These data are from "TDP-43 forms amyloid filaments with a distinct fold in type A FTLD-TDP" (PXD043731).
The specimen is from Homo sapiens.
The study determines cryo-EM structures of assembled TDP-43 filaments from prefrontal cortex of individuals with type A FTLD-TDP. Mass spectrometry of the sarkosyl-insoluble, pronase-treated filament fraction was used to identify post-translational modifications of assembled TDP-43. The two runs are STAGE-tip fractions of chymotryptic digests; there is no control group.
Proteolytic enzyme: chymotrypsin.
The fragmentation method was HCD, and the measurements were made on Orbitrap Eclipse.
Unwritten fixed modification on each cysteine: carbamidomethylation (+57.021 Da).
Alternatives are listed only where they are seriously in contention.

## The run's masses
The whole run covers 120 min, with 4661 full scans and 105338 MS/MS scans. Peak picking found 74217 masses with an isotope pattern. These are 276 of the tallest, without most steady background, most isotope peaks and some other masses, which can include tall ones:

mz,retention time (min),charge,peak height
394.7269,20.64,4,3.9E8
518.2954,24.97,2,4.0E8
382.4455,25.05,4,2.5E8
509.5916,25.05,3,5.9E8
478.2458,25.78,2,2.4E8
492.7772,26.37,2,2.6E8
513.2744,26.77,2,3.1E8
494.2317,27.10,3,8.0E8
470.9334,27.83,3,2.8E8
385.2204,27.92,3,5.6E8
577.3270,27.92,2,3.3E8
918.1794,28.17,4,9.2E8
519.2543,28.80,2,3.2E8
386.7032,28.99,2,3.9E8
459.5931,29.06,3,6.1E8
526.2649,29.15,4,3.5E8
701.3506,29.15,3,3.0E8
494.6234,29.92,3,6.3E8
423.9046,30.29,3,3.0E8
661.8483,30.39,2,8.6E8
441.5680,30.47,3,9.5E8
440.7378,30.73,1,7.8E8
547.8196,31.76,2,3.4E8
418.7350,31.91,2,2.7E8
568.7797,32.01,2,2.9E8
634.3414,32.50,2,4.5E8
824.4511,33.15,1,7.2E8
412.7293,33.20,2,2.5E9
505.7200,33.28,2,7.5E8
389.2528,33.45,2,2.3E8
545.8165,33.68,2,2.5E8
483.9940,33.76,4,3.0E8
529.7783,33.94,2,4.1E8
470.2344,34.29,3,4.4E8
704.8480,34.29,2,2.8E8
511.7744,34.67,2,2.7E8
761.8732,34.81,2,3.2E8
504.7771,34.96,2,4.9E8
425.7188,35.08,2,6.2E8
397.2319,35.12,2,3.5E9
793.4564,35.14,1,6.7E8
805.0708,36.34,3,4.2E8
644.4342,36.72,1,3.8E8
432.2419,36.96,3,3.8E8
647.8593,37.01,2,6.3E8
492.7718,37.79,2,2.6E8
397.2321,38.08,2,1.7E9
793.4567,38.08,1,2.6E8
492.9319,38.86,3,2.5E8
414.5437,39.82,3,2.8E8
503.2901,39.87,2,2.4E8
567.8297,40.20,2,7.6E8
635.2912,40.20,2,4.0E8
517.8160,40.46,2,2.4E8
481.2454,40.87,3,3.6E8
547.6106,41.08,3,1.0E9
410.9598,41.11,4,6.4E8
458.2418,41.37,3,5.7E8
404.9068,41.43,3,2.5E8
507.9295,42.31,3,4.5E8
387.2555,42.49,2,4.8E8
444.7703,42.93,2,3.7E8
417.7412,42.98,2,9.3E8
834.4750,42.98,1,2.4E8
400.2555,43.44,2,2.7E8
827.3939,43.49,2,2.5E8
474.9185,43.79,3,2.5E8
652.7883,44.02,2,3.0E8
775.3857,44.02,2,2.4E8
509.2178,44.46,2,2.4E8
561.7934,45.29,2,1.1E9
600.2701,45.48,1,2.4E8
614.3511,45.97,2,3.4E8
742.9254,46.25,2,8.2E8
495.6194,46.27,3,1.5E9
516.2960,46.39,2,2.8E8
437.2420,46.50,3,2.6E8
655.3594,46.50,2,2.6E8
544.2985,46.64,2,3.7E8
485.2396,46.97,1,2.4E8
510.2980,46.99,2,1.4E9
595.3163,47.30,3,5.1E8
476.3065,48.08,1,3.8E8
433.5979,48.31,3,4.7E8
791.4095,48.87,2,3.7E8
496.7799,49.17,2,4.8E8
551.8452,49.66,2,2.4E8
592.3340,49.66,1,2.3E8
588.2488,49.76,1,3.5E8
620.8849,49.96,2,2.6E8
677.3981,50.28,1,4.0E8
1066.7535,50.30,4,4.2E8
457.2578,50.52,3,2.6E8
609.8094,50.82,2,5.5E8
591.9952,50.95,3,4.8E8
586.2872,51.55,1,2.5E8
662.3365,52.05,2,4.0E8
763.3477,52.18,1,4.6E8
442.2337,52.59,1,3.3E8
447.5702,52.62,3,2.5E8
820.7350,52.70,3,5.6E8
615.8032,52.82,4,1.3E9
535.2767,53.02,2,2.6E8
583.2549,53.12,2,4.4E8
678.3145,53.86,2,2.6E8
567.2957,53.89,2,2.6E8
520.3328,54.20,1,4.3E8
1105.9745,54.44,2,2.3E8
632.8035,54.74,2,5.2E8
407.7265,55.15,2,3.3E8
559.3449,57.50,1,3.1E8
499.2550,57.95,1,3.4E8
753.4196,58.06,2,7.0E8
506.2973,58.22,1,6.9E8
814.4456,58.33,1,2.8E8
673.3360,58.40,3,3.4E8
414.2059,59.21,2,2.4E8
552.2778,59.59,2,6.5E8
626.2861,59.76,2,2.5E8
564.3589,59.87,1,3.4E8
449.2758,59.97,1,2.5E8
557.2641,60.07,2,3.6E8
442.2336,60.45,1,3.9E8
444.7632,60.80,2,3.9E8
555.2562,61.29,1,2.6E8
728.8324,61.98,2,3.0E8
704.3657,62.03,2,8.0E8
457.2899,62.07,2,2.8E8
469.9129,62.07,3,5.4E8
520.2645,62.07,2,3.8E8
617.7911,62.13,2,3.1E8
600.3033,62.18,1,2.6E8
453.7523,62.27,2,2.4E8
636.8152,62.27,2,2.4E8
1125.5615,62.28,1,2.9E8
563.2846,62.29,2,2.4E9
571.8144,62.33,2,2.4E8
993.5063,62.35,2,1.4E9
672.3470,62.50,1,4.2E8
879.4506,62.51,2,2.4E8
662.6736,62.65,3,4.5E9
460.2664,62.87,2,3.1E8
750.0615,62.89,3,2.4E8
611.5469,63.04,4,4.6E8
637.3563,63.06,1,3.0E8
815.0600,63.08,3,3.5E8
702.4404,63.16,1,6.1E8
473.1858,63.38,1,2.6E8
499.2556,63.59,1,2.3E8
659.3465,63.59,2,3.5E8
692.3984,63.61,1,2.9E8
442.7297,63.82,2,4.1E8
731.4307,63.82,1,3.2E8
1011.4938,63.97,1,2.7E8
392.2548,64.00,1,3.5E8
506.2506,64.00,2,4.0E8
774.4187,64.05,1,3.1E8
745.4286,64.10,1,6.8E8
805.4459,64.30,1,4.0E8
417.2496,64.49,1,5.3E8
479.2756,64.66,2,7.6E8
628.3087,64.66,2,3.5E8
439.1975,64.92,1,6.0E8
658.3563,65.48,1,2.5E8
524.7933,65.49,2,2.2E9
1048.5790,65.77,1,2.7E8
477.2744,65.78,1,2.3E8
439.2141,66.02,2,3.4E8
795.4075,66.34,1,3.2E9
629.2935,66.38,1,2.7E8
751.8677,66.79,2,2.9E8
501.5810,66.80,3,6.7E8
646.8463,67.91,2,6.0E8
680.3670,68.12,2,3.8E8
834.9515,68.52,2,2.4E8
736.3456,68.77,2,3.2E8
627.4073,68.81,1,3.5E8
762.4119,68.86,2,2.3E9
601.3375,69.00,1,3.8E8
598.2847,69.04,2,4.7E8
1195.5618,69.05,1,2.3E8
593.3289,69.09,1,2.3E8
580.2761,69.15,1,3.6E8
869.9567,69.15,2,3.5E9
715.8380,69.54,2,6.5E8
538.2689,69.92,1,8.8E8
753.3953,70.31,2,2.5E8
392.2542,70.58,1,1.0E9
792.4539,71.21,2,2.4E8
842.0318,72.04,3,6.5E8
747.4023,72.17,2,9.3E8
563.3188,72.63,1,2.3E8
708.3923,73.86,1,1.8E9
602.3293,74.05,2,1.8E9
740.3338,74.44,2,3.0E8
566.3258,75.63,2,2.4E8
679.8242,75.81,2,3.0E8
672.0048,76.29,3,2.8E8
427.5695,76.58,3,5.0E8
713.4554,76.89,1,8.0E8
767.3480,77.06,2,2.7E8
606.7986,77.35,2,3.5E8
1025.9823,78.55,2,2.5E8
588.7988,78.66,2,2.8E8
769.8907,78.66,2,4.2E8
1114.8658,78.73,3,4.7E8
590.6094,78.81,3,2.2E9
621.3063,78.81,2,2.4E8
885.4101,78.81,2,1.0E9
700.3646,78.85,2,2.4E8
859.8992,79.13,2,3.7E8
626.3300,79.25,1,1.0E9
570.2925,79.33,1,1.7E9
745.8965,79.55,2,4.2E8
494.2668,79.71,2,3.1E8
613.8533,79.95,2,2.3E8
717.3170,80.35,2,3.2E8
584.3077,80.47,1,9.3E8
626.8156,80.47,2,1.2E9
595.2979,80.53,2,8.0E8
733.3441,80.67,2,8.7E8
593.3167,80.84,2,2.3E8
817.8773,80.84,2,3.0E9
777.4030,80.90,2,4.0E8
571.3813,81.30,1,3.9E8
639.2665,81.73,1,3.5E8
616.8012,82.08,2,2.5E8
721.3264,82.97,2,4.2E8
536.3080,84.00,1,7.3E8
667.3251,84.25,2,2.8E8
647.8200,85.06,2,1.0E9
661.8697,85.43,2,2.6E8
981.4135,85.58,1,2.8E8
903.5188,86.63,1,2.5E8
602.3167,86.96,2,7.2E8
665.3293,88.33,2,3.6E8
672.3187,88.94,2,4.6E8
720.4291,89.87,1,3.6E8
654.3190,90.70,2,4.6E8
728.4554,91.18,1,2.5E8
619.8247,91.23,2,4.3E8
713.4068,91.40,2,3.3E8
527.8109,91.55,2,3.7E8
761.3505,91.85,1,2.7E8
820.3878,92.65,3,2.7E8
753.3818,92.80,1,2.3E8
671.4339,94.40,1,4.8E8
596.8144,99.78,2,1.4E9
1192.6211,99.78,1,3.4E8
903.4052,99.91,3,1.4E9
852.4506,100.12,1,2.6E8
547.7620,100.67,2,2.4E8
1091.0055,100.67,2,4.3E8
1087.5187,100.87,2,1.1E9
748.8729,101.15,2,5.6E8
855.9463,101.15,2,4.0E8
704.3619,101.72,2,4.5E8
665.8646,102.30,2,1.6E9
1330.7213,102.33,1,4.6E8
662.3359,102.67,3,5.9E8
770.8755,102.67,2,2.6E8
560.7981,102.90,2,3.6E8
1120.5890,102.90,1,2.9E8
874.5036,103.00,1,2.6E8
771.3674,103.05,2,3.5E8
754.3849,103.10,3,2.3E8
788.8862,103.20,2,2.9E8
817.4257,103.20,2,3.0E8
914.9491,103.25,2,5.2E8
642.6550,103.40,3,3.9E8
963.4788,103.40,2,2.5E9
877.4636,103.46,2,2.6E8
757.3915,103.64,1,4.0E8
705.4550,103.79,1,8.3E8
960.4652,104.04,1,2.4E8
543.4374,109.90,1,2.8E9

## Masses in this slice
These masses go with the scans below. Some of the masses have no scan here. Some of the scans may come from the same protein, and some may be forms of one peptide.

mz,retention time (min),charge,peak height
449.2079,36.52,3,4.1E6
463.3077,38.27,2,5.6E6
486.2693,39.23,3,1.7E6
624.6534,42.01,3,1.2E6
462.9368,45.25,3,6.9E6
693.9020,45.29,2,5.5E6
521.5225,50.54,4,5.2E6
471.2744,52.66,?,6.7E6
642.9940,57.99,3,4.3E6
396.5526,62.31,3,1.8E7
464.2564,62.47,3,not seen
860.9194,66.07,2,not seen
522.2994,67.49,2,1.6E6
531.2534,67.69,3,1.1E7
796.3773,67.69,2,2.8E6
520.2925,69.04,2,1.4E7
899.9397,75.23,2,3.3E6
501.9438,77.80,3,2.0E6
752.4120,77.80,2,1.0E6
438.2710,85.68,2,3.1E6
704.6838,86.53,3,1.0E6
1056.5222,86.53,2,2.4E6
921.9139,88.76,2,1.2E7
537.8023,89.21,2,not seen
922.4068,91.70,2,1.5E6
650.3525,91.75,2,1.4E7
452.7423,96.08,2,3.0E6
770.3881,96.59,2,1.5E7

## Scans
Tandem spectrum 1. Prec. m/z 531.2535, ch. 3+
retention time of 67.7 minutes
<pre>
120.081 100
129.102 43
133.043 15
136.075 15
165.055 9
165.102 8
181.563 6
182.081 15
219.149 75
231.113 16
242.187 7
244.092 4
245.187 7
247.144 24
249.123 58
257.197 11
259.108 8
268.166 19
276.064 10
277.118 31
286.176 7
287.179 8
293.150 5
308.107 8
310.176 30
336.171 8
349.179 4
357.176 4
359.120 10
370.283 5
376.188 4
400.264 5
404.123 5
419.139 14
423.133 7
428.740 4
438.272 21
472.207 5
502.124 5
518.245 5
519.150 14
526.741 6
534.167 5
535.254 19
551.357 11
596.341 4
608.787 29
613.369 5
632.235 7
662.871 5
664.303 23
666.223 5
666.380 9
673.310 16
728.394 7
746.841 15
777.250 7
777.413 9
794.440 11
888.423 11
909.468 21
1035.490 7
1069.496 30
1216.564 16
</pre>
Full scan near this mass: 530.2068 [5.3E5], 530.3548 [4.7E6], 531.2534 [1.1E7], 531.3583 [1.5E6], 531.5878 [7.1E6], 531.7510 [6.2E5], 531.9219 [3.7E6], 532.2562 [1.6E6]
Proposed peptide: VFEFCDQDLKKY - 99%
Protein: Cyclin-dependent kinase 5 (CDK5, Q00535)
Peaks accounted for: 120.081 -> imm(F); 219.149 -> a2; 249.123 -> int FE-CO; 277.118 -> int FE; 310.176 -> y2; 1069.496 -> y8; 608.787 -> y9^2; 247.144 -> b2; 664.303 -> y10-H2O^2; 909.468 -> y7; 438.272 -> y3; 535.254 -> y8^2; 673.310 -> y10^2; 1216.564 -> y9; 182.081 -> y1; 136.075 -> imm(Y); 746.841 -> y11^2; 133.043 -> imm(C(cam)); 519.150 -> int CDQD; 794.440 -> y6; 551.357 -> y4; 257.197 -> int KK; 359.120 -> int DQD; 276.064 -> int CD; 777.413 -> y6-NH3; 666.380 -> y5; 259.108 -> int FE-H2O; 308.107 -> int FC; 242.187 -> int LK; 423.133 -> int FCD; 526.741 -> y8-NH3^2; 370.283 -> int LKK; 472.207 -> int DQDL; 404.123 -> int CDQ; 293.150 -> y2-NH3; 376.188 -> b3; 244.092 -> int DQ; 357.176 -> int QDL

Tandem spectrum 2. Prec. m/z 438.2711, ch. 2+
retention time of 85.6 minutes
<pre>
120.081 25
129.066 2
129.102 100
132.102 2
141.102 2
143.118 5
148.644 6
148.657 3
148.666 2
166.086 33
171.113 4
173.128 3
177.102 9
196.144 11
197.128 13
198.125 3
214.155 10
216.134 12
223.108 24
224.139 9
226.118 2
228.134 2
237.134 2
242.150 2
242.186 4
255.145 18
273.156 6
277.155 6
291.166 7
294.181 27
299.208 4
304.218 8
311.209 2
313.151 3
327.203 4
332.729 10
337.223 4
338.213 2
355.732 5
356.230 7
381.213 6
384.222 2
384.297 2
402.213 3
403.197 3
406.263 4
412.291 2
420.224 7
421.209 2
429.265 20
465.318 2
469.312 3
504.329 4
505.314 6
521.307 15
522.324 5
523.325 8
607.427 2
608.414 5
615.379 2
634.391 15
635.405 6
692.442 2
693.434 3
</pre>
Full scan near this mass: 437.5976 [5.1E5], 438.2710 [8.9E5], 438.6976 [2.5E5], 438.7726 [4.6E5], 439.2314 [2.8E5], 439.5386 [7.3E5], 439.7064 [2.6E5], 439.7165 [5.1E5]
Proposed peptide: QLLKGLGF - 99%
Protein: Cyclin-dependent kinase 5 (CDK5, Q00535)
Peaks accounted for: 166.086 -> y1; 120.081 -> imm(F); 223.108 -> y2; 429.265 -> prec-H2O^2; 521.307 -> y5; 634.391 -> y6; 214.155 -> a2; 224.139 -> b2-H2O; 523.325 -> b5-NH3; 356.230 -> int KGLG; 355.732 -> b7^2; 299.208 -> int LKG; 337.223 -> b3-H2O; 693.434 -> b7-NH3; 412.291 -> int LLKG; 465.318 -> b4-H2O; 692.442 -> b7-H2O; 228.134 -> int GLG; 242.150 -> b2

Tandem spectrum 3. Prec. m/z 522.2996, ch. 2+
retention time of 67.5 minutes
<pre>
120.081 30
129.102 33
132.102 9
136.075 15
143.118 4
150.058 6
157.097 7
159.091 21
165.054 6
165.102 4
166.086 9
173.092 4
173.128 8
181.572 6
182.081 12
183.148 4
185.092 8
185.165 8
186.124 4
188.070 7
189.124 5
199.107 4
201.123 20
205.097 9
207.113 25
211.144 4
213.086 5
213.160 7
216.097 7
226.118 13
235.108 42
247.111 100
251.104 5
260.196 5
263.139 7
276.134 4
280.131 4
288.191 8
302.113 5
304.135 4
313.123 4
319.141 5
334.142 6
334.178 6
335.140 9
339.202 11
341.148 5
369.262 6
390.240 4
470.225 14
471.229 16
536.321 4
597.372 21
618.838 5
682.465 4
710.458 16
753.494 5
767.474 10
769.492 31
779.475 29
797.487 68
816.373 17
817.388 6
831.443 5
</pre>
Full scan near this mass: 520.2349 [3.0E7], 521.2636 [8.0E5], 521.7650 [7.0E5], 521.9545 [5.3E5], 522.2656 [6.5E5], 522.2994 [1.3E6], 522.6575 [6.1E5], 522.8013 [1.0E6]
Proposed peptide: IVRVELSPM - 99%
Protein: Chromodomain-helicase-DNA-binding protein 3 (CHD3, Q12873) (or a close relative)
Peaks accounted for: 247.111 -> y2; 797.487 -> b7; 769.492 -> a7; 779.475 -> b7-H2O; 597.372 -> b5; 710.458 -> b6; 185.165 -> a2; 213.160 -> b2; 150.058 -> y1; 369.262 -> b3; 334.142 -> y3; 831.443 -> y7; 682.465 -> a6; 390.240 -> b7-H2O^2

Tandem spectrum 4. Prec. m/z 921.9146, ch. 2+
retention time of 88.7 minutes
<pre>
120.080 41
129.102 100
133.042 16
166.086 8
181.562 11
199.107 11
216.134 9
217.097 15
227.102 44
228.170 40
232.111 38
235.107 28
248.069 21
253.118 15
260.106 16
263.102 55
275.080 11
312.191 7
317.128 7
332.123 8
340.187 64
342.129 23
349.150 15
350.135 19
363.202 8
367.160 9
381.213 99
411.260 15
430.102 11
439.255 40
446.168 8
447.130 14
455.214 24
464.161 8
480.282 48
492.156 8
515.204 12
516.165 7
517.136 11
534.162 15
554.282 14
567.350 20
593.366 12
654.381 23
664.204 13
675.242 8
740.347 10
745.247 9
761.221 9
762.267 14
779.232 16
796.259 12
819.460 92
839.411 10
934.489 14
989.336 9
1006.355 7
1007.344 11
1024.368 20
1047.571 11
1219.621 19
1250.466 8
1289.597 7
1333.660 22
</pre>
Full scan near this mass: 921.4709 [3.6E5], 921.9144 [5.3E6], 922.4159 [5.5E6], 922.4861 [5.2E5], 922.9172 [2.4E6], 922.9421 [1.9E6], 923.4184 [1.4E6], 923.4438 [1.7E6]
Proposed peptide: FDSCNGDLDPEIVKSF - 99%
Protein: Cyclin-dependent kinase 5 (CDK5, Q00535)
Peaks accounted for: 381.213 -> y3; 819.460 -> y7; 340.187 -> int PEI; 263.102 -> b2; 480.282 -> y4; 227.102 -> int PE; 120.080 -> imm(F); 439.255 -> int PEIV; 228.170 -> int VK; 235.107 -> a2; 455.214 -> int LDPE; 654.381 -> int PEIVKS; 342.129 -> int DPE; 1333.660 -> y12; 248.069 -> int SC; 567.350 -> int PEIVK; 1024.368 -> b9; 350.135 -> b3; 1219.621 -> y11; 133.042 -> imm(C(cam)); 779.232 -> b7-NH3; 253.118 -> y2; 934.489 -> y8; 447.130 -> int CNGD; 664.204 -> b6-NH3; 796.259 -> b7; 593.366 -> y5; 1047.571 -> y9; 275.080 -> int CN; 199.107 -> int PE-CO; 1007.344 -> b9-NH3; 216.134 -> int KS; 166.086 -> y1; 1250.466 -> b11; 492.156 -> b4-H2O; 363.202 -> y3-H2O; 332.123 -> b3-H2O; 1006.355 -> b9-H2O

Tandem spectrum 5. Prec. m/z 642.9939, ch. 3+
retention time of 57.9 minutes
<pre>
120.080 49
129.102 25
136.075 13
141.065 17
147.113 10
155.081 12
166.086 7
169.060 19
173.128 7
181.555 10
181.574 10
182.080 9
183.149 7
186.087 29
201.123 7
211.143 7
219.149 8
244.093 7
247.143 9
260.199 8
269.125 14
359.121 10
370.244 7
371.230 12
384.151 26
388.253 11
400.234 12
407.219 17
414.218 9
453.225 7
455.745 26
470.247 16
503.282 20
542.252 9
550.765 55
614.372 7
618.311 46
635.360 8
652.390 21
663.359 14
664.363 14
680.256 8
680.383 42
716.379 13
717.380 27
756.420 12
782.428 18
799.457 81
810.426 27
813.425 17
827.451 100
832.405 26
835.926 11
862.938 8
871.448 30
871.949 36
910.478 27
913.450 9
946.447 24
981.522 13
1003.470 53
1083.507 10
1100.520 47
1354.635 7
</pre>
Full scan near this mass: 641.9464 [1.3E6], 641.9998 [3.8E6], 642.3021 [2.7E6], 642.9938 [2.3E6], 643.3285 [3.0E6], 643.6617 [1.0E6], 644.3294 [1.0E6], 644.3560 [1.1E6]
Proposed peptide: ANAGRPLFPGNDVDDQLK - 99%
Protein: Cyclin-dependent kinase 5 (CDK5, Q00535)
Peaks accounted for: 827.451 -> b8; 799.457 -> a8; 550.765 -> y10^2; 1003.470 -> y9; 120.080 -> imm(F); 1100.520 -> y10; 618.311 -> y5; 680.383 -> b7; 871.949 -> y16^2 iso1; 871.448 -> y16^2; 186.087 -> b2; 810.426 -> b8-NH3; 717.380 -> y6; 832.405 -> y7; 384.151 -> int PGND; 129.102 -> y1-H2O; 946.447 -> y8; 652.390 -> a7; 503.282 -> y4; 169.060 -> b2-NH3; 470.247 -> b5; 269.125 -> int PGN; 663.359 -> b7-NH3; 981.522 -> b10; 371.230 -> y3-NH3; 155.081 -> int PG; 835.926 -> y15^2; 388.253 -> y3; 359.121 -> int DDQ; 147.113 -> y1; 542.252 -> y10-NH3^2; 862.938 -> y16-NH3^2; 260.199 -> y2; 211.143 -> int PL; 453.225 -> b5-NH3; 370.244 -> y3-H2O; 183.149 -> int PL-CO; 244.093 -> int DQ

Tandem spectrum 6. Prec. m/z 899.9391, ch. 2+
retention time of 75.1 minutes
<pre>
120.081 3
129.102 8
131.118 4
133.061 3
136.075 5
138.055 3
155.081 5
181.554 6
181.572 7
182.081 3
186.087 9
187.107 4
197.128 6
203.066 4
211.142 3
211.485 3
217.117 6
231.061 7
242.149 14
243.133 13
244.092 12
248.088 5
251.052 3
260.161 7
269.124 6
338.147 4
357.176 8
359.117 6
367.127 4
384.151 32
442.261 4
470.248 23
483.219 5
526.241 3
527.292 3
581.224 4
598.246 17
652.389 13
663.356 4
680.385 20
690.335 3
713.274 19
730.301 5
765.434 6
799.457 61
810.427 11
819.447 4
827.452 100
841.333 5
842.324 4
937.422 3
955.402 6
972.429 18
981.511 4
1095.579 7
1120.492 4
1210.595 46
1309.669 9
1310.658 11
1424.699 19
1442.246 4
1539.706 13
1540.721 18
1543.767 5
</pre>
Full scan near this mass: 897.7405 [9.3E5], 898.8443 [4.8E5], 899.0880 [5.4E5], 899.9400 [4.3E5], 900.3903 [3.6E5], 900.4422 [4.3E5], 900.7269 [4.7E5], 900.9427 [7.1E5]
Compared with scan 5, the neutral mass is about 128.10 Da lighter. Recurring here: that scan's b2, b5, b7 and b8. Moved by the same mass: scan 5's y3 to 260.161 (y2 here), y10 to 972.429 (y9 here).
Proposed peptide: ANAGRPLFPGNDVDDQL - 99%
Protein: Cyclin-dependent kinase 5 (CDK5, Q00535)
Peaks accounted for: 827.452 -> b8; 799.457 -> a8; 1210.595 -> b12; 384.151 -> int PGND; 470.248 -> b5; 680.385 -> b7; 1424.699 -> b14; 1540.721 -> b15 iso1; 972.429 -> y9; 598.246 -> int PGNDVD; 242.149 -> y2-H2O; 1539.706 -> b15; 243.133 -> y2-NH3; 652.389 -> a7; 244.092 -> int DQ; 810.427 -> b8-NH3; 186.087 -> b2; 1309.669 -> b13; 357.176 -> y3-H2O; 231.061 -> int DD; 1095.579 -> b11; 260.161 -> y2; 955.402 -> y9-NH3; 269.124 -> int PGN; 359.117 -> int DDQ; 483.219 -> int PGNDV; 155.081 -> int PG; 663.356 -> b7-NH3; 203.066 -> int DD-CO; 120.081 -> imm(F); 211.142 -> int PL

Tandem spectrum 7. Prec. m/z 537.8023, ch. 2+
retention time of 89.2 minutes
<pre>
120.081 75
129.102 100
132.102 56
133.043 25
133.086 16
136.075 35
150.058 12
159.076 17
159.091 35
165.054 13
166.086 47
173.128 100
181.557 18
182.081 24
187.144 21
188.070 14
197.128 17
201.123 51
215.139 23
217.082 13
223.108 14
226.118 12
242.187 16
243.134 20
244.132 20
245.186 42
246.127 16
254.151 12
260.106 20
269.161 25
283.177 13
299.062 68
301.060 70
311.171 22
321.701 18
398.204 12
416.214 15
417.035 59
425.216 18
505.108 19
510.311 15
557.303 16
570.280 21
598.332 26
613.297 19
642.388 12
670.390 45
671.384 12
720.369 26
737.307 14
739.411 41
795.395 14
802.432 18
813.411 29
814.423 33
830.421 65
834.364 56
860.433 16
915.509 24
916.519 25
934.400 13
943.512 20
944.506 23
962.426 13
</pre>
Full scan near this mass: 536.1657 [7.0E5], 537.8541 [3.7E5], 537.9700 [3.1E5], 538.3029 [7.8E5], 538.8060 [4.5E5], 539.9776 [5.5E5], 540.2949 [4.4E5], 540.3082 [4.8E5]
Proposed peptide: SALREICLL - 99%
Protein: Cyclin-dependent kinase 5 (CDK5, Q00535)
Peaks accounted for: 830.421 -> b7; 132.102 -> y1; 670.390 -> b6; 245.186 -> y2; 133.043 -> imm(C(cam)); 916.519 -> y7; 915.509 -> a8; 943.512 -> b8; 159.076 -> b2; 557.303 -> b5; 254.151 -> b3-H2O

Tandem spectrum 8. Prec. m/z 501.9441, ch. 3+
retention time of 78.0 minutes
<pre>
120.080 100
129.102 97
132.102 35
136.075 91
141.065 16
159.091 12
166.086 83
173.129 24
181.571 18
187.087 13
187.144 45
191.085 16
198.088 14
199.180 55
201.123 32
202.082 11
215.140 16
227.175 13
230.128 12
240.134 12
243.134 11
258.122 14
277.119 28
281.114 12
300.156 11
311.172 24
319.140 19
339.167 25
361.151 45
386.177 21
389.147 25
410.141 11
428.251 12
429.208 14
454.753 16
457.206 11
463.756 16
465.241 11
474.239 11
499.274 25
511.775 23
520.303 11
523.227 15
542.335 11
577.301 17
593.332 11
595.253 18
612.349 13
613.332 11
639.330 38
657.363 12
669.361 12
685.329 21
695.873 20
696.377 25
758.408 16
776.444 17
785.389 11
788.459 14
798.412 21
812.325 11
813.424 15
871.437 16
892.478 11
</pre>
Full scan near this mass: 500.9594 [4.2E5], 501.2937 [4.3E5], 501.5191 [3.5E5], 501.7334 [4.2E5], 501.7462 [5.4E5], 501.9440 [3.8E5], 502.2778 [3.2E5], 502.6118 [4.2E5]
Proposed peptide: LINRN[Deamidated]GELKLADF - 90%; or LIN[Deamidated]RNGELKLADF - 10%
Protein: Cyclin-dependent kinase 5 (CDK5, Q00535)
Peaks accounted for, taking the likeliest candidate: 120.080 -> imm(F); 166.086 -> y1; 199.180 -> a2; 639.330 -> y11^2; 696.377 -> y12^2 iso1; 386.177 -> int NRN[Deamidated]; 798.412 -> b7; 695.873 -> y12^2; 227.175 -> b2; 612.349 -> b5; 428.251 -> int GELK; 669.361 -> b6; 281.114 -> y2; 520.303 -> b9^2; 300.156 -> int GEL; 892.478 -> y8; 465.241 -> y4; 593.332 -> y5

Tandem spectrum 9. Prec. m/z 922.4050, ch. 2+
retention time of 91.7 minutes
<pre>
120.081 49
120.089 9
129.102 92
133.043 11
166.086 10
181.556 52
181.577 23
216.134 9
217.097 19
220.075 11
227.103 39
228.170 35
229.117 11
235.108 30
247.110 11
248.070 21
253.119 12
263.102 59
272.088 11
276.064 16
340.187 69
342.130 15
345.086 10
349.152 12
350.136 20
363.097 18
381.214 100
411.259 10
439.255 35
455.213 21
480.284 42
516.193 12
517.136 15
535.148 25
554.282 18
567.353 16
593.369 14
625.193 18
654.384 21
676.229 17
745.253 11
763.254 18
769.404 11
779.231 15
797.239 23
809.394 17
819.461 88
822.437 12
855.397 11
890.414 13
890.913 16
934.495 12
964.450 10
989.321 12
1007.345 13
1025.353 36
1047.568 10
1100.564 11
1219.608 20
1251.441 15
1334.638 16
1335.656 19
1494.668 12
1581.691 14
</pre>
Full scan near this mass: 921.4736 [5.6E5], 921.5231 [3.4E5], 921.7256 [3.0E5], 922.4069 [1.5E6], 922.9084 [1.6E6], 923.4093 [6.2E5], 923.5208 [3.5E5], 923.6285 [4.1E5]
Against scan 4, the neutral mass is about 0.98 Da heavier. Recurring here: scan 4's y2, y3, y4, y5, y7, y8, y9 and y11. Shifted by that mass: scan 4's b7 to 797.239, b9 to 1025.353, b11 to 1251.441, y12 to 1334.638.
Proposed peptide: FDSCN[Deamidated]GDLDPEIVKSF - 99%
Protein: Cyclin-dependent kinase 5 (CDK5, Q00535)
Peaks accounted for: 381.214 -> y3; 819.461 -> y7; 340.187 -> int PEI; 263.102 -> b2; 120.081 -> imm(F); 480.284 -> y4; 227.103 -> int PE; 1025.353 -> b9; 228.170 -> int VK; 439.255 -> int PEIV; 235.108 -> a2; 797.239 -> b7; 455.213 -> int LDPE; 248.070 -> int SC; 654.384 -> int PEIVKS; 350.136 -> b3; 1219.608 -> y11; 625.193 -> b5; 363.097 -> int DSC; 1334.638 -> y12; 567.353 -> int PEIVK; 276.064 -> int CN[Deamidated]; 779.231 -> b7-H2O; 1251.441 -> b11; 342.130 -> int DPE; 593.369 -> y5; 1581.691 -> y14; 1007.345 -> b9-H2O; 1494.668 -> y13; 253.119 -> y2; 934.495 -> y8; 229.117 -> int DL; 133.043 -> imm(C(cam)); 220.075 -> int SC-CO; 1047.568 -> y9; 345.086 -> int DSC-H2O; 166.086 -> y1; 216.134 -> int KS

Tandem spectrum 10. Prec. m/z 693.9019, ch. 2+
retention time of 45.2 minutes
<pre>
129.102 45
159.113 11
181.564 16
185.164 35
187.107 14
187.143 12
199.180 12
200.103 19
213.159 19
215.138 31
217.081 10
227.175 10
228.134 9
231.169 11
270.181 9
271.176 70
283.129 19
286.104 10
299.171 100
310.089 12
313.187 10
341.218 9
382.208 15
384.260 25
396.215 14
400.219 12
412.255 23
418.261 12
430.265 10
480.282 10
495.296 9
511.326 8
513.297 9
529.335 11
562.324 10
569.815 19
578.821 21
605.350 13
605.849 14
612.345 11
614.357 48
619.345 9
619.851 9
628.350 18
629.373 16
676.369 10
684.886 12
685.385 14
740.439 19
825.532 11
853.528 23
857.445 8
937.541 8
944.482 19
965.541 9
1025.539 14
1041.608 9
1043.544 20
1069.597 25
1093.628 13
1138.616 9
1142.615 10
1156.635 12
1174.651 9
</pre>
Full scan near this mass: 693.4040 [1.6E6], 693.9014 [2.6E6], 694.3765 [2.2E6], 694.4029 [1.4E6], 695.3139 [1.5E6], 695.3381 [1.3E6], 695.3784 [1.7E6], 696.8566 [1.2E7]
Proposed peptide: IVNREKLSESVL - 99%
Protein: Serine/threonine-protein kinase BRSK1 (BRSK1, Q8TDC3) (or a close relative)
Peaks accounted for: 185.164 -> a2; 1069.597 -> b9; 853.528 -> b7; 578.821 -> b10^2; 740.439 -> b6; 213.159 -> b2; 569.815 -> b10-H2O^2; 628.350 -> b11^2; 685.385 -> prec-NH3^2; 1156.635 -> b10; 418.261 -> b7-H2O^2; 684.886 -> prec-H2O^2; 825.532 -> a7; 612.345 -> b5; 231.169 -> y2; 619.851 -> b11-H2O^2 iso1; 1174.651 -> y10; 1138.616 -> b10-H2O; 1041.608 -> a9; 619.345 -> b11-H2O^2

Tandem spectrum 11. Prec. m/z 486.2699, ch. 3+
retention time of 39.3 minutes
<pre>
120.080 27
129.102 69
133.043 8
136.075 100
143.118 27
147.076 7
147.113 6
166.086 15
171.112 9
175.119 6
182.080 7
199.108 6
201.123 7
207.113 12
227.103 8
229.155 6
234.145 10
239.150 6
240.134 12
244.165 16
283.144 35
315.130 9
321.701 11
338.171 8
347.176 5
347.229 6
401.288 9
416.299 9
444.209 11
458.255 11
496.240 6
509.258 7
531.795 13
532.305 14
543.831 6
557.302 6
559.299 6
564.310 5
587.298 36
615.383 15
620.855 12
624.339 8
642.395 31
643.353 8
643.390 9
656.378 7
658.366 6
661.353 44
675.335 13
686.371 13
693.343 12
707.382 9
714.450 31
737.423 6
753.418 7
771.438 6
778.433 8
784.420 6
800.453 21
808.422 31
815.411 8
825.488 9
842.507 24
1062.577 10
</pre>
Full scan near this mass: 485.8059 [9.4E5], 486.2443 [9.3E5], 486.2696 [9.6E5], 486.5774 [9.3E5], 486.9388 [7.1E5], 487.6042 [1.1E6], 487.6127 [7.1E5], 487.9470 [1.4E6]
Proposed peptide: RGMIEVEPEKRL - 90%
Protein: Serine/threonine-protein kinase BRSK1 (BRSK1, Q8TDC3)
Peaks accounted for: 587.298 -> b5; 642.395 -> y5; 686.371 -> b6; 458.255 -> b4; 321.701 -> y5^2; 416.299 -> y3; 815.411 -> b7; 771.438 -> y6; 559.299 -> a5

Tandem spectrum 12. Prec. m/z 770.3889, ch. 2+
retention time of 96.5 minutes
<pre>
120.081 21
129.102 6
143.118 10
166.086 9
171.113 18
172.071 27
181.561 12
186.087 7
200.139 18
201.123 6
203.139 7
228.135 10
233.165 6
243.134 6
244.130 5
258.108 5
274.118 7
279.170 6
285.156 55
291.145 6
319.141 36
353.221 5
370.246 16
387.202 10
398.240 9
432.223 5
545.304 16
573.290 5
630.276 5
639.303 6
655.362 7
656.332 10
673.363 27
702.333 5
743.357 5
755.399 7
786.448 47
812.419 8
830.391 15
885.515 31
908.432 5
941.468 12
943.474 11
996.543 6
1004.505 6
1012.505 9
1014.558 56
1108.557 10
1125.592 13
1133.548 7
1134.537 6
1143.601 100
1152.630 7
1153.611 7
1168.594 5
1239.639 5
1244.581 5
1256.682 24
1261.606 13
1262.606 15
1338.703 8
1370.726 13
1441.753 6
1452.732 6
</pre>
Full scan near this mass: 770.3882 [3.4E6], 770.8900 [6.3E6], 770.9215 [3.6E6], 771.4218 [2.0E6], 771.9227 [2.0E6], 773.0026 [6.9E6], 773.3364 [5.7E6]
Proposed peptide: GNFISLDKEEQIF - 99%
Protein: Serine/threonine-protein kinase BRSK1 (BRSK1, Q8TDC3)
Peaks accounted for: 319.141 -> b3; 172.071 -> b2; 120.081 -> imm(F); 1262.606 -> b11 iso1; 1261.606 -> b11; 1108.557 -> y9; 166.086 -> y1; 1133.548 -> b10; 1004.505 -> b9; 279.170 -> y2; 291.145 -> a3; 432.223 -> b4; 908.432 -> y7; 1244.581 -> b11-NH3

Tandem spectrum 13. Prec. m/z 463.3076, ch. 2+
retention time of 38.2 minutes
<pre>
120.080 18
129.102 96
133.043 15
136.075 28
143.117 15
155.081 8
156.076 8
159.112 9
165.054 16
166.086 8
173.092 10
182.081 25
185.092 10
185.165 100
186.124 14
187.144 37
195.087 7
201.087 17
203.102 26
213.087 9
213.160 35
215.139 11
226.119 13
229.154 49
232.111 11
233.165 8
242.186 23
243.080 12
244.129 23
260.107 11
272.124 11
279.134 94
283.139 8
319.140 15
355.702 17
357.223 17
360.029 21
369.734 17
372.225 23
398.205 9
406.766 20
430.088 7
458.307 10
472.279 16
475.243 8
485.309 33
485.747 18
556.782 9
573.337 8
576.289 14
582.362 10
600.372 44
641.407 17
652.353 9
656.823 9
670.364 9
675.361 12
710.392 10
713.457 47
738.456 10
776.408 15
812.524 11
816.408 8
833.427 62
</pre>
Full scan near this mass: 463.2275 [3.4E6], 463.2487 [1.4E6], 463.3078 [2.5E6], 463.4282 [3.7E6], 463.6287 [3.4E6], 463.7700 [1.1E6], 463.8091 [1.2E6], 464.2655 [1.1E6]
Proposed peptide: LVLKDKPL - 99%
Protein: Serine/threonine-protein kinase BRSK1 (BRSK1, Q8TDC3)
Peaks accounted for: 185.165 -> a2; 229.154 -> y2; 713.457 -> y6; 600.372 -> y5; 213.160 -> b2; 485.309 -> int LKDK; 372.225 -> int KDK; 406.766 -> y7^2; 472.279 -> y4; 812.524 -> y7; 582.362 -> y5-H2O

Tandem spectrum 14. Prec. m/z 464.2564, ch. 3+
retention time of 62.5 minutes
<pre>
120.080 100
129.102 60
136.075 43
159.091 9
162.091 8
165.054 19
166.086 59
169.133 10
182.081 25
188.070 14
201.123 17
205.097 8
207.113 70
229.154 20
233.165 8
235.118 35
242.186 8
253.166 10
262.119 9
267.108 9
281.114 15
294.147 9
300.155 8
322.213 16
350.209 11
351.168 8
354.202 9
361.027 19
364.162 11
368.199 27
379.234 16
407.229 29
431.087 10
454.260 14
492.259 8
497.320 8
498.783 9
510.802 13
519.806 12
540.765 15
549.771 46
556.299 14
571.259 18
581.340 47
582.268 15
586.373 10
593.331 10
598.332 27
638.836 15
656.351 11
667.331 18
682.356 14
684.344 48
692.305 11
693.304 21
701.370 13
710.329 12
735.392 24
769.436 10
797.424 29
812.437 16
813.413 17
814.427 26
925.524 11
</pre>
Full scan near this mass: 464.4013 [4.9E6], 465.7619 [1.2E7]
Proposed peptide: INRNGELKLADF at M+1 - 99%
Protein: Cyclin-dependent kinase 5 (CDK5, Q00535)
Peaks accounted for: 120.080 -> imm(F); 166.086 -> y1; 684.344 -> b6; 797.424 -> b7; 281.114 -> y2; 638.836 -> y11^2; 454.260 -> b8-H2O^2; 510.802 -> b9-H2O^2; 519.806 -> b9^2; 656.351 -> a6; 925.524 -> b8; 593.331 -> y5; 769.436 -> a7; 300.155 -> int GEL

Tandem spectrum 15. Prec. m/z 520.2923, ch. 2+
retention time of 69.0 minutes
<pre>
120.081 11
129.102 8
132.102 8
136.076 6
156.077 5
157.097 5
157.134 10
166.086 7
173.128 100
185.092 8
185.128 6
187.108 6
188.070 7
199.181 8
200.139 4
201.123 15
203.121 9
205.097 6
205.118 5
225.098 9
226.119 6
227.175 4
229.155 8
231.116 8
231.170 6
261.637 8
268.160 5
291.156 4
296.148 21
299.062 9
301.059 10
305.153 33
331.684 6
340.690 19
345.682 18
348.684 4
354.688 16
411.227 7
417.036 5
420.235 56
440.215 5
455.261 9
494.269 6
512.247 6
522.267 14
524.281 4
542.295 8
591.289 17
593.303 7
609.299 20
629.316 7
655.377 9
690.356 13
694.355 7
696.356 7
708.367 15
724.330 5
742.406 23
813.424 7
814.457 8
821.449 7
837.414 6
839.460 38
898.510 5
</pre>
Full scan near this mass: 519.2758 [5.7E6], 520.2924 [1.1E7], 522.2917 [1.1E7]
Proposed peptide: SIPSLSHSVL - 50%; or SIPSLSHSVI - 50%
Protein: Serine/threonine-protein kinase BRSK1 (BRSK1, Q8TDC3) (or a close relative)
Peaks accounted for, taking the likeliest candidate: 173.128 -> a2; 420.235 -> y8^2; 839.460 -> y8; 742.406 -> y7; 609.299 -> int PSLSHS; 201.123 -> b2; 522.267 -> int PSLSH; 455.261 -> y4; 655.377 -> y6; 132.102 -> y1; 542.295 -> y5; 821.449 -> y8-H2O; 411.227 -> y8-H2O^2; 231.170 -> y2; 524.281 -> y5-H2O

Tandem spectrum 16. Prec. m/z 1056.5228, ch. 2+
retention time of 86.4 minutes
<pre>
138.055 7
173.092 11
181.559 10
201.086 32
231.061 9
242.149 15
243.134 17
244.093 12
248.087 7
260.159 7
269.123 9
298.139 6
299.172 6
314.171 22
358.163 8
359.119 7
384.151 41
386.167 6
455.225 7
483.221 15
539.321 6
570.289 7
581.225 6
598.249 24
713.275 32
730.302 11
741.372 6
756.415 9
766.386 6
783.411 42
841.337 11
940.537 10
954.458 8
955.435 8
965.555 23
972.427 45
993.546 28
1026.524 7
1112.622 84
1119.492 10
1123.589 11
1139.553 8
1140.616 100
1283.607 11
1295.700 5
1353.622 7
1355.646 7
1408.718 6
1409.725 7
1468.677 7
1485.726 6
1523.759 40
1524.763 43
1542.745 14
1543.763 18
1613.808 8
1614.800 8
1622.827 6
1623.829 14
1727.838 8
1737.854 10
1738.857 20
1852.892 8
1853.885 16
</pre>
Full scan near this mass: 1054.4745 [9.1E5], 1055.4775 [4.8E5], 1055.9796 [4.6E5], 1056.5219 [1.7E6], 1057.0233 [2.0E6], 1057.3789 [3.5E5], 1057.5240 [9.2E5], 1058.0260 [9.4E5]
Relative to scan 6, this peptide measures about 313.17 Da heavier. Recurring here: scan 6's y2 and y9. Moved by the same mass: scan 6's b5 to 783.411 (b8 here), b7 to 993.546 (b10 here), b8 to 1140.616 (b11 here), b11 to 1408.718 (b14 here), b12 to 1523.759 (b15 here).
Proposed peptide: AELANAGRPLFPGNDVDDQL - 99%
Protein: Cyclin-dependent kinase 5 (CDK5, Q00535)
Peaks accounted for: 1140.616 -> b11; 1112.622 -> a11; 972.427 -> y9; 1524.763 -> b15 iso1; 783.411 -> b8; 384.151 -> int PGND; 1523.759 -> b15; 201.086 -> b2; 993.546 -> b10; 598.249 -> int PGNDVD; 965.555 -> a10; 314.171 -> b3; 1738.857 -> b17 iso1; 243.134 -> y2-NH3; 1853.885 -> b18 iso1; 242.149 -> y2-H2O; 483.221 -> int PGNDV; 1542.745 -> y14; 244.093 -> int DQ; 1123.589 -> b11-NH3; 173.092 -> a2; 1737.854 -> b17; 1119.492 -> y10; 231.061 -> int DD; 269.123 -> int PGN; 1614.800 -> y15 iso1; 1727.838 -> y16; 1613.808 -> y15; 1852.892 -> b18; 358.163 -> y3-NH3; 260.159 -> y2; 1409.725 -> b14 iso1; 570.289 -> b6; 359.119 -> int DDQ; 299.172 -> int LAN; 1408.718 -> b14; 1485.726 -> y13; 766.386 -> b8-NH3; 1622.827 -> b16; 386.167 -> int GNDV

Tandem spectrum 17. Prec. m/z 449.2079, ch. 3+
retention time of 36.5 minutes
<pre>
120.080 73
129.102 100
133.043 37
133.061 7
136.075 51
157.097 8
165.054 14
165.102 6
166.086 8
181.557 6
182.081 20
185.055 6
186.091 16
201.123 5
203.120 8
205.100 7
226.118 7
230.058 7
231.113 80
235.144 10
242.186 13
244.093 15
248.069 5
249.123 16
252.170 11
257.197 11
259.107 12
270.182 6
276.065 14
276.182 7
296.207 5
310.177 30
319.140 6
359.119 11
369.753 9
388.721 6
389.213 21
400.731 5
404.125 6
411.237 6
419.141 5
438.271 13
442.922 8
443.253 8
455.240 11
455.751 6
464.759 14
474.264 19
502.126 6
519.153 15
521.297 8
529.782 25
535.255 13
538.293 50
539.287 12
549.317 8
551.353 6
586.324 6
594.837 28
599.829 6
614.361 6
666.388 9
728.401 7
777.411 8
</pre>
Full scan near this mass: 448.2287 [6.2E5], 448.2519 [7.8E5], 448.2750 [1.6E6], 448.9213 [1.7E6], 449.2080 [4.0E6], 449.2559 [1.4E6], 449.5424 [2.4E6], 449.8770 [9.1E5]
Against scan 1, this peptide measures about 246.14 Da lighter. Recurring here: scan 1's y1, y2, y3, y4, y5 and y8^2.
Proposed peptide: EFCDQDLKKY - 99%
Protein: Cyclin-dependent kinase 5 (CDK5, Q00535)
Peaks accounted for: 120.080 -> imm(F); 136.075 -> imm(Y); 133.043 -> imm(C(cam)); 310.177 -> y2; 389.213 -> y6-NH3^2; 182.081 -> y1; 249.123 -> a2; 519.153 -> int CDQD; 438.271 -> y3; 535.255 -> y8^2; 259.107 -> b2-H2O; 455.240 -> y7^2; 359.119 -> int DQD; 666.388 -> y5; 777.411 -> y6-NH3; 276.182 -> y4^2; 404.125 -> int CDQ; 388.721 -> y6-H2O^2; 551.353 -> y4; 419.141 -> b3-H2O

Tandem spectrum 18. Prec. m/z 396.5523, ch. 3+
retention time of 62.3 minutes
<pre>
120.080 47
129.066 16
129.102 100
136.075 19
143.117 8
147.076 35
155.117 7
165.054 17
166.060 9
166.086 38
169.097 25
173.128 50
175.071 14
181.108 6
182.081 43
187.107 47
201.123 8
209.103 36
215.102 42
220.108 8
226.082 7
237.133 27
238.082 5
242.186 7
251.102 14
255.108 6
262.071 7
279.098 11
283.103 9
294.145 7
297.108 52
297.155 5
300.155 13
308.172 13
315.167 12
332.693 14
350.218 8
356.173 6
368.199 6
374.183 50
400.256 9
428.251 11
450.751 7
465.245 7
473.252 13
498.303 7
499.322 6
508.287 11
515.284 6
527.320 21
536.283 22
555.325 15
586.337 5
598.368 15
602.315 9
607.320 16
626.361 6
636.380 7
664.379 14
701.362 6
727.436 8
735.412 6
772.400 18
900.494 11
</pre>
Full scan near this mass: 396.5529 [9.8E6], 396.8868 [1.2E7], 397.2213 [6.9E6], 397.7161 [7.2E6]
Proposed peptide: SSIKADIVHAF - 99%
Protein: Serine/threonine-protein kinase BRSK1 (BRSK1, Q8TDC3) (or a close relative)
Peaks accounted for: 374.183 -> y3; 120.080 -> imm(F); 166.086 -> y1; 147.076 -> a2; 772.400 -> y7; 175.071 -> b2; 473.252 -> y4; 308.172 -> int VHA; 300.155 -> int ADI; 315.167 -> int KAD; 428.251 -> int IKAD; 900.494 -> y8; 400.256 -> int SIKA; 602.315 -> b6; 350.218 -> int IVH; 450.751 -> y8^2; 465.245 -> int DIVH; 701.362 -> y6; 356.173 -> y3-H2O; 586.337 -> y5

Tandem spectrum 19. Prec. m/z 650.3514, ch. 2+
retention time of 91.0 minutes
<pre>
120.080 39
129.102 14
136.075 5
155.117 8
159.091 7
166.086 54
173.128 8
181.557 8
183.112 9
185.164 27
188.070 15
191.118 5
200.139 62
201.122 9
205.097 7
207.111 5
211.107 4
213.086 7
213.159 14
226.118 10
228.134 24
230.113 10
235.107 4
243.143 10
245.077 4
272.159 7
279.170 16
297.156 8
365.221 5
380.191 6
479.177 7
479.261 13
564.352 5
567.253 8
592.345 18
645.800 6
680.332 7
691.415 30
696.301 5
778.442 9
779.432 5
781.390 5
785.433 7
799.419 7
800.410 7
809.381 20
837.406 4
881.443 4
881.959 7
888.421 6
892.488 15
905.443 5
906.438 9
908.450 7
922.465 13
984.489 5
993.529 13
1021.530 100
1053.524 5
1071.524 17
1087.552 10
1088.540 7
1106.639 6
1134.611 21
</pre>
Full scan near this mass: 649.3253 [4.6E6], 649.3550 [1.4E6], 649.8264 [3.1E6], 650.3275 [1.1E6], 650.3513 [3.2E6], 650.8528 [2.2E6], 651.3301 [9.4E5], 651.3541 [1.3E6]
Proposed peptide: LVLEHVSGGELF - 99%
Protein: Serine/threonine-protein kinase BRSK1 (BRSK1, Q8TDC3) (or a close relative)
Peaks accounted for: 1021.530 -> b10; 166.086 -> y1; 120.080 -> imm(F); 691.415 -> b6; 185.164 -> a2; 1134.611 -> b11; 592.345 -> b5; 279.170 -> y2; 892.488 -> b9; 213.159 -> b2; 993.529 -> a10; 479.261 -> int VLEH; 1087.552 -> y10; 778.442 -> b7; 380.191 -> int LEH; 564.352 -> a5

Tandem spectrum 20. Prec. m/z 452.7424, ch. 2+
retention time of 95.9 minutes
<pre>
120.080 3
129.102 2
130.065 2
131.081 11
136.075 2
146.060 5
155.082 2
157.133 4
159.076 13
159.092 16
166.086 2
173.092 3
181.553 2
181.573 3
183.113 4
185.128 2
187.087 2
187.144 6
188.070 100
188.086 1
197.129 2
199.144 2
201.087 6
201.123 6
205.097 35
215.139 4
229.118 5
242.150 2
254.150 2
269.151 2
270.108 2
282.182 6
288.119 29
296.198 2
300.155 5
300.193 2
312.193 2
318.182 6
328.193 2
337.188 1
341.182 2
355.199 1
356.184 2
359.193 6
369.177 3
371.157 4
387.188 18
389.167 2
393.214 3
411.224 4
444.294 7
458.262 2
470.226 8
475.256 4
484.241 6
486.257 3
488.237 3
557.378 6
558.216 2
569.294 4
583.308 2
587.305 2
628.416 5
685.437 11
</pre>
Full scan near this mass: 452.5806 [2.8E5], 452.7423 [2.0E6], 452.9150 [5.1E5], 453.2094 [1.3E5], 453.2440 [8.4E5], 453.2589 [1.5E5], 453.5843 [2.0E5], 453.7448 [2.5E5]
Proposed peptide: SAEVVTLW - 95%
Protein: Cyclin-dependent kinase 5 (CDK5, Q00535)
Peaks accounted for: 205.097 -> y1; 288.119 -> b3; 387.188 -> b4; 159.092 -> imm(W); 159.076 -> b2; 131.081 -> a2; 282.182 -> int VVT-H2O; 359.193 -> a4; 318.182 -> y2; 300.155 -> int AEV; 569.294 -> b6-H2O; 369.177 -> b4-H2O; 486.257 -> b5; 300.193 -> int VVT; 270.108 -> b3-H2O; 587.305 -> b6; 187.087 -> y1-H2O; 458.262 -> a5

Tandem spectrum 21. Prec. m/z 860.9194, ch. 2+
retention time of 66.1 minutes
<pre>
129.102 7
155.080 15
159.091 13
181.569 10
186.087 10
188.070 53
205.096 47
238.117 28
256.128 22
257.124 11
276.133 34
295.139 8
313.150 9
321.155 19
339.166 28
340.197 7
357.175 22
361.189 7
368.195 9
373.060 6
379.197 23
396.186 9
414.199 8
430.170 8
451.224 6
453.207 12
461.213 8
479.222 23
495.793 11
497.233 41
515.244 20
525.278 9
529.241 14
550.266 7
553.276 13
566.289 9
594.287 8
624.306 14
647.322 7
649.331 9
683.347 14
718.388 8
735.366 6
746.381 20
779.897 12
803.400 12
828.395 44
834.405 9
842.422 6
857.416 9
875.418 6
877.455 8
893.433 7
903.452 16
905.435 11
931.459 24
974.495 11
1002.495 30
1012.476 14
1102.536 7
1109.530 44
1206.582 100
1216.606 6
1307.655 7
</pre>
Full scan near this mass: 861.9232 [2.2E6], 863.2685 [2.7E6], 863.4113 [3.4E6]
Proposed peptide: GTPGTTPPPSPGGGVGGAAW - 98%
Protein: Serine/threonine-protein kinase BRSK1 (BRSK1, Q8TDC3)
Peaks accounted for: 1206.582 -> y14; 205.096 -> y1; 828.395 -> y10; 1109.530 -> y13; 497.233 -> b6-H2O; 276.133 -> y2; 238.117 -> b3-H2O; 339.166 -> int PSPG; 379.197 -> int PPPS; 256.128 -> b3; 357.175 -> int TPGT; 515.244 -> b6; 155.080 -> int PG; 1012.476 -> y12; 159.091 -> imm(W); 453.207 -> int PSPGGG; 257.124 -> int GGAA; 186.087 -> int GGA; 396.186 -> b5-H2O; 313.150 -> b4; 414.199 -> b5; 594.287 -> b7-H2O; 295.139 -> b4-H2O; 461.213 -> y5; 893.433 -> b10; 875.418 -> b10-H2O

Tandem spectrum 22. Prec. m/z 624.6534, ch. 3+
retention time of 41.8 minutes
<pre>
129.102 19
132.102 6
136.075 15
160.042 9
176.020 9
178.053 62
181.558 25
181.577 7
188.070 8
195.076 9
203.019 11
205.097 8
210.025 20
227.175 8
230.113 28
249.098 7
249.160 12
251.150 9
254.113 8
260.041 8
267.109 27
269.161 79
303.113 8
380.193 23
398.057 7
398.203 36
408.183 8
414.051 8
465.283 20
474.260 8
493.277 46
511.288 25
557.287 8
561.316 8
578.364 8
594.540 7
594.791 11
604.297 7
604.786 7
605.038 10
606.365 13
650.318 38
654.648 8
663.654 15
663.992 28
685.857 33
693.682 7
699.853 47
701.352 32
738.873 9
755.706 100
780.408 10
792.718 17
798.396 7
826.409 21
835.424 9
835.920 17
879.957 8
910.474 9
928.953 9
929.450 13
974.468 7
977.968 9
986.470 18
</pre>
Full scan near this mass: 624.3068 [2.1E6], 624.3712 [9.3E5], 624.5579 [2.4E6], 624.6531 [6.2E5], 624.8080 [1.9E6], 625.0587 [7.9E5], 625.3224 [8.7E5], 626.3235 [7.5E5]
Proposed peptide: KRVRLDDDDEGVPSSAL - 90%
Protein: Cyclin-dependent kinase 5 (CDK5, Q00535)
Peaks accounted for: 699.853 -> b12^2; 650.318 -> b11^2; 826.409 -> b15-H2O^2; 474.260 -> y5; 557.287 -> b9^2; 132.102 -> y1

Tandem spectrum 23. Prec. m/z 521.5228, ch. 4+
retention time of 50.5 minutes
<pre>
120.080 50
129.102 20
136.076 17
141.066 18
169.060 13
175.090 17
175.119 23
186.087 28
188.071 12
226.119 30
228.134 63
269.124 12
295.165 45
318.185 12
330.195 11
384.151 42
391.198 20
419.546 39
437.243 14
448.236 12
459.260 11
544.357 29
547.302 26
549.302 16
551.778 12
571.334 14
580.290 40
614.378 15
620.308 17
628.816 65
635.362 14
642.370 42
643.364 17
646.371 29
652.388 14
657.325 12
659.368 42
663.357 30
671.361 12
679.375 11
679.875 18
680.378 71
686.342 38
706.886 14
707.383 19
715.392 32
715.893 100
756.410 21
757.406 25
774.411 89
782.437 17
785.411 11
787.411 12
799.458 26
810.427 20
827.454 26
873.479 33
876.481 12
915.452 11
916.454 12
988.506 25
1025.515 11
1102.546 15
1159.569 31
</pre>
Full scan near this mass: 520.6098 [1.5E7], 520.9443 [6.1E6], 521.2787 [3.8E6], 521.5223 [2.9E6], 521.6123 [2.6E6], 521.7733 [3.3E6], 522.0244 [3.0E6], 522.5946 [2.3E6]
Compared with scan 5, this peptide measures about 156.10 Da heavier. Recurring here: scan 5's b2, b7 and b8. Moved by the same mass: that scan's y3 to 544.357 (y4 here), y5 to 774.411 (y6 here), y6 to 873.479 (y7 here), y7 to 988.506 (y8 here), y8 to 1102.546 (y9 here).
Proposed peptide: ANAGRPLFPGNDVDDQLKR - 99%
Protein: Cyclin-dependent kinase 5 (CDK5, Q00535)
Peaks accounted for: 774.411 -> y6; 680.378 -> b7; 628.816 -> y11^2; 120.080 -> imm(F); 384.151 -> int PGND; 580.290 -> y10^2; 419.546 -> y11^3; 873.479 -> y7; 1159.569 -> y10; 663.357 -> b7-NH3; 544.357 -> y4; 186.087 -> b2; 827.454 -> b8; 799.458 -> a8; 988.506 -> y8; 175.119 -> y1; 810.427 -> b8-NH3; 620.308 -> y11-NH3^2; 1102.546 -> y9; 437.243 -> y7^2; 652.388 -> a7; 169.060 -> b2-NH3; 551.778 -> y9^2; 269.124 -> int PGN; 330.195 -> y5^2

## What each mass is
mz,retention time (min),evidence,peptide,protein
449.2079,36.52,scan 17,EFCDQDLKKY,CDK5
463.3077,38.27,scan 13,LVLKDKPL,BRSK1
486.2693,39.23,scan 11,RGMIEVEPEKRL,BRSK1
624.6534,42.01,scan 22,KRVRLDDDDEGVPSSAL,CDK5
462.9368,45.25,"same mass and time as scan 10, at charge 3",IVNREKLSESVL,BRSK1 (or a close relative)
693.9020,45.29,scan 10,IVNREKLSESVL,BRSK1 (or a close relative)
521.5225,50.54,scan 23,ANAGRPLFPGNDVDDQLKR,CDK5
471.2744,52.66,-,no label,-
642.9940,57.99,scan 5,ANAGRPLFPGNDVDDQLK,CDK5
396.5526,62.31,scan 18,SSIKADIVHAF,BRSK1 (or a close relative)
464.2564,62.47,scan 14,INRNGELKLADF at M+1,CDK5
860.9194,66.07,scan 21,GTPGTTPPPSPGGGVGGAAW,BRSK1
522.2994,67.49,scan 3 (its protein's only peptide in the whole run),IVRVELSPM,CHD3 (or a close relative) (rests on one peptide)
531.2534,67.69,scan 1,VFEFCDQDLKKY,CDK5
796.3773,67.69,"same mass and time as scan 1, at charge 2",VFEFCDQDLKKY,CDK5
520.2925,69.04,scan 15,SIPSLSHSVL (I or L uncertain),BRSK1 (or a close relative)
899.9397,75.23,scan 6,ANAGRPLFPGNDVDDQL,CDK5
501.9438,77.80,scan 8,LINRN[Deamidated]GELKLADF (site uncertain),CDK5
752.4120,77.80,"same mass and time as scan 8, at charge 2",LINRN[Deamidated]GELKLADF (site uncertain),CDK5
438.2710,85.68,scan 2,QLLKGLGF,CDK5
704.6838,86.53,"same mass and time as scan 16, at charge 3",AELANAGRPLFPGNDVDDQL,CDK5
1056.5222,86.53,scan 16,AELANAGRPLFPGNDVDDQL,CDK5
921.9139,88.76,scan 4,FDSCNGDLDPEIVKSF,CDK5
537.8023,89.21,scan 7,SALREICLL,CDK5
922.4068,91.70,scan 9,FDSCN[Deamidated]GDLDPEIVKSF,CDK5
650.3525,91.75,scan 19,LVLEHVSGGELF,BRSK1 (or a close relative)
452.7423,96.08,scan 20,SAEVVTLW,CDK5
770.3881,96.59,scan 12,GNFISLDKEEQIF,BRSK1

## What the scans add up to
- Scans 1, 2, 4, 5, 6, 7, 8, 9, 14, 16, 17, 20, 22 and 23: 13 peptides of Cyclin-dependent kinase 5 (CDK5, Q00535). These scans cover residues 33-55, 79-106, 109-116, 133-145, 159-166 and 193-214 of its 292 residues.
- Scans 10, 11, 12, 13, 15, 18, 19 and 21: 8 peptides of Serine/threonine-protein kinase BRSK1 (BRSK1, Q8TDC3). These scans cover residues 64-75, 108-119, 263-274, 530-549, 597-628 and 630-639 of its 778 residues. 4 of the peptides could also come from a close relative.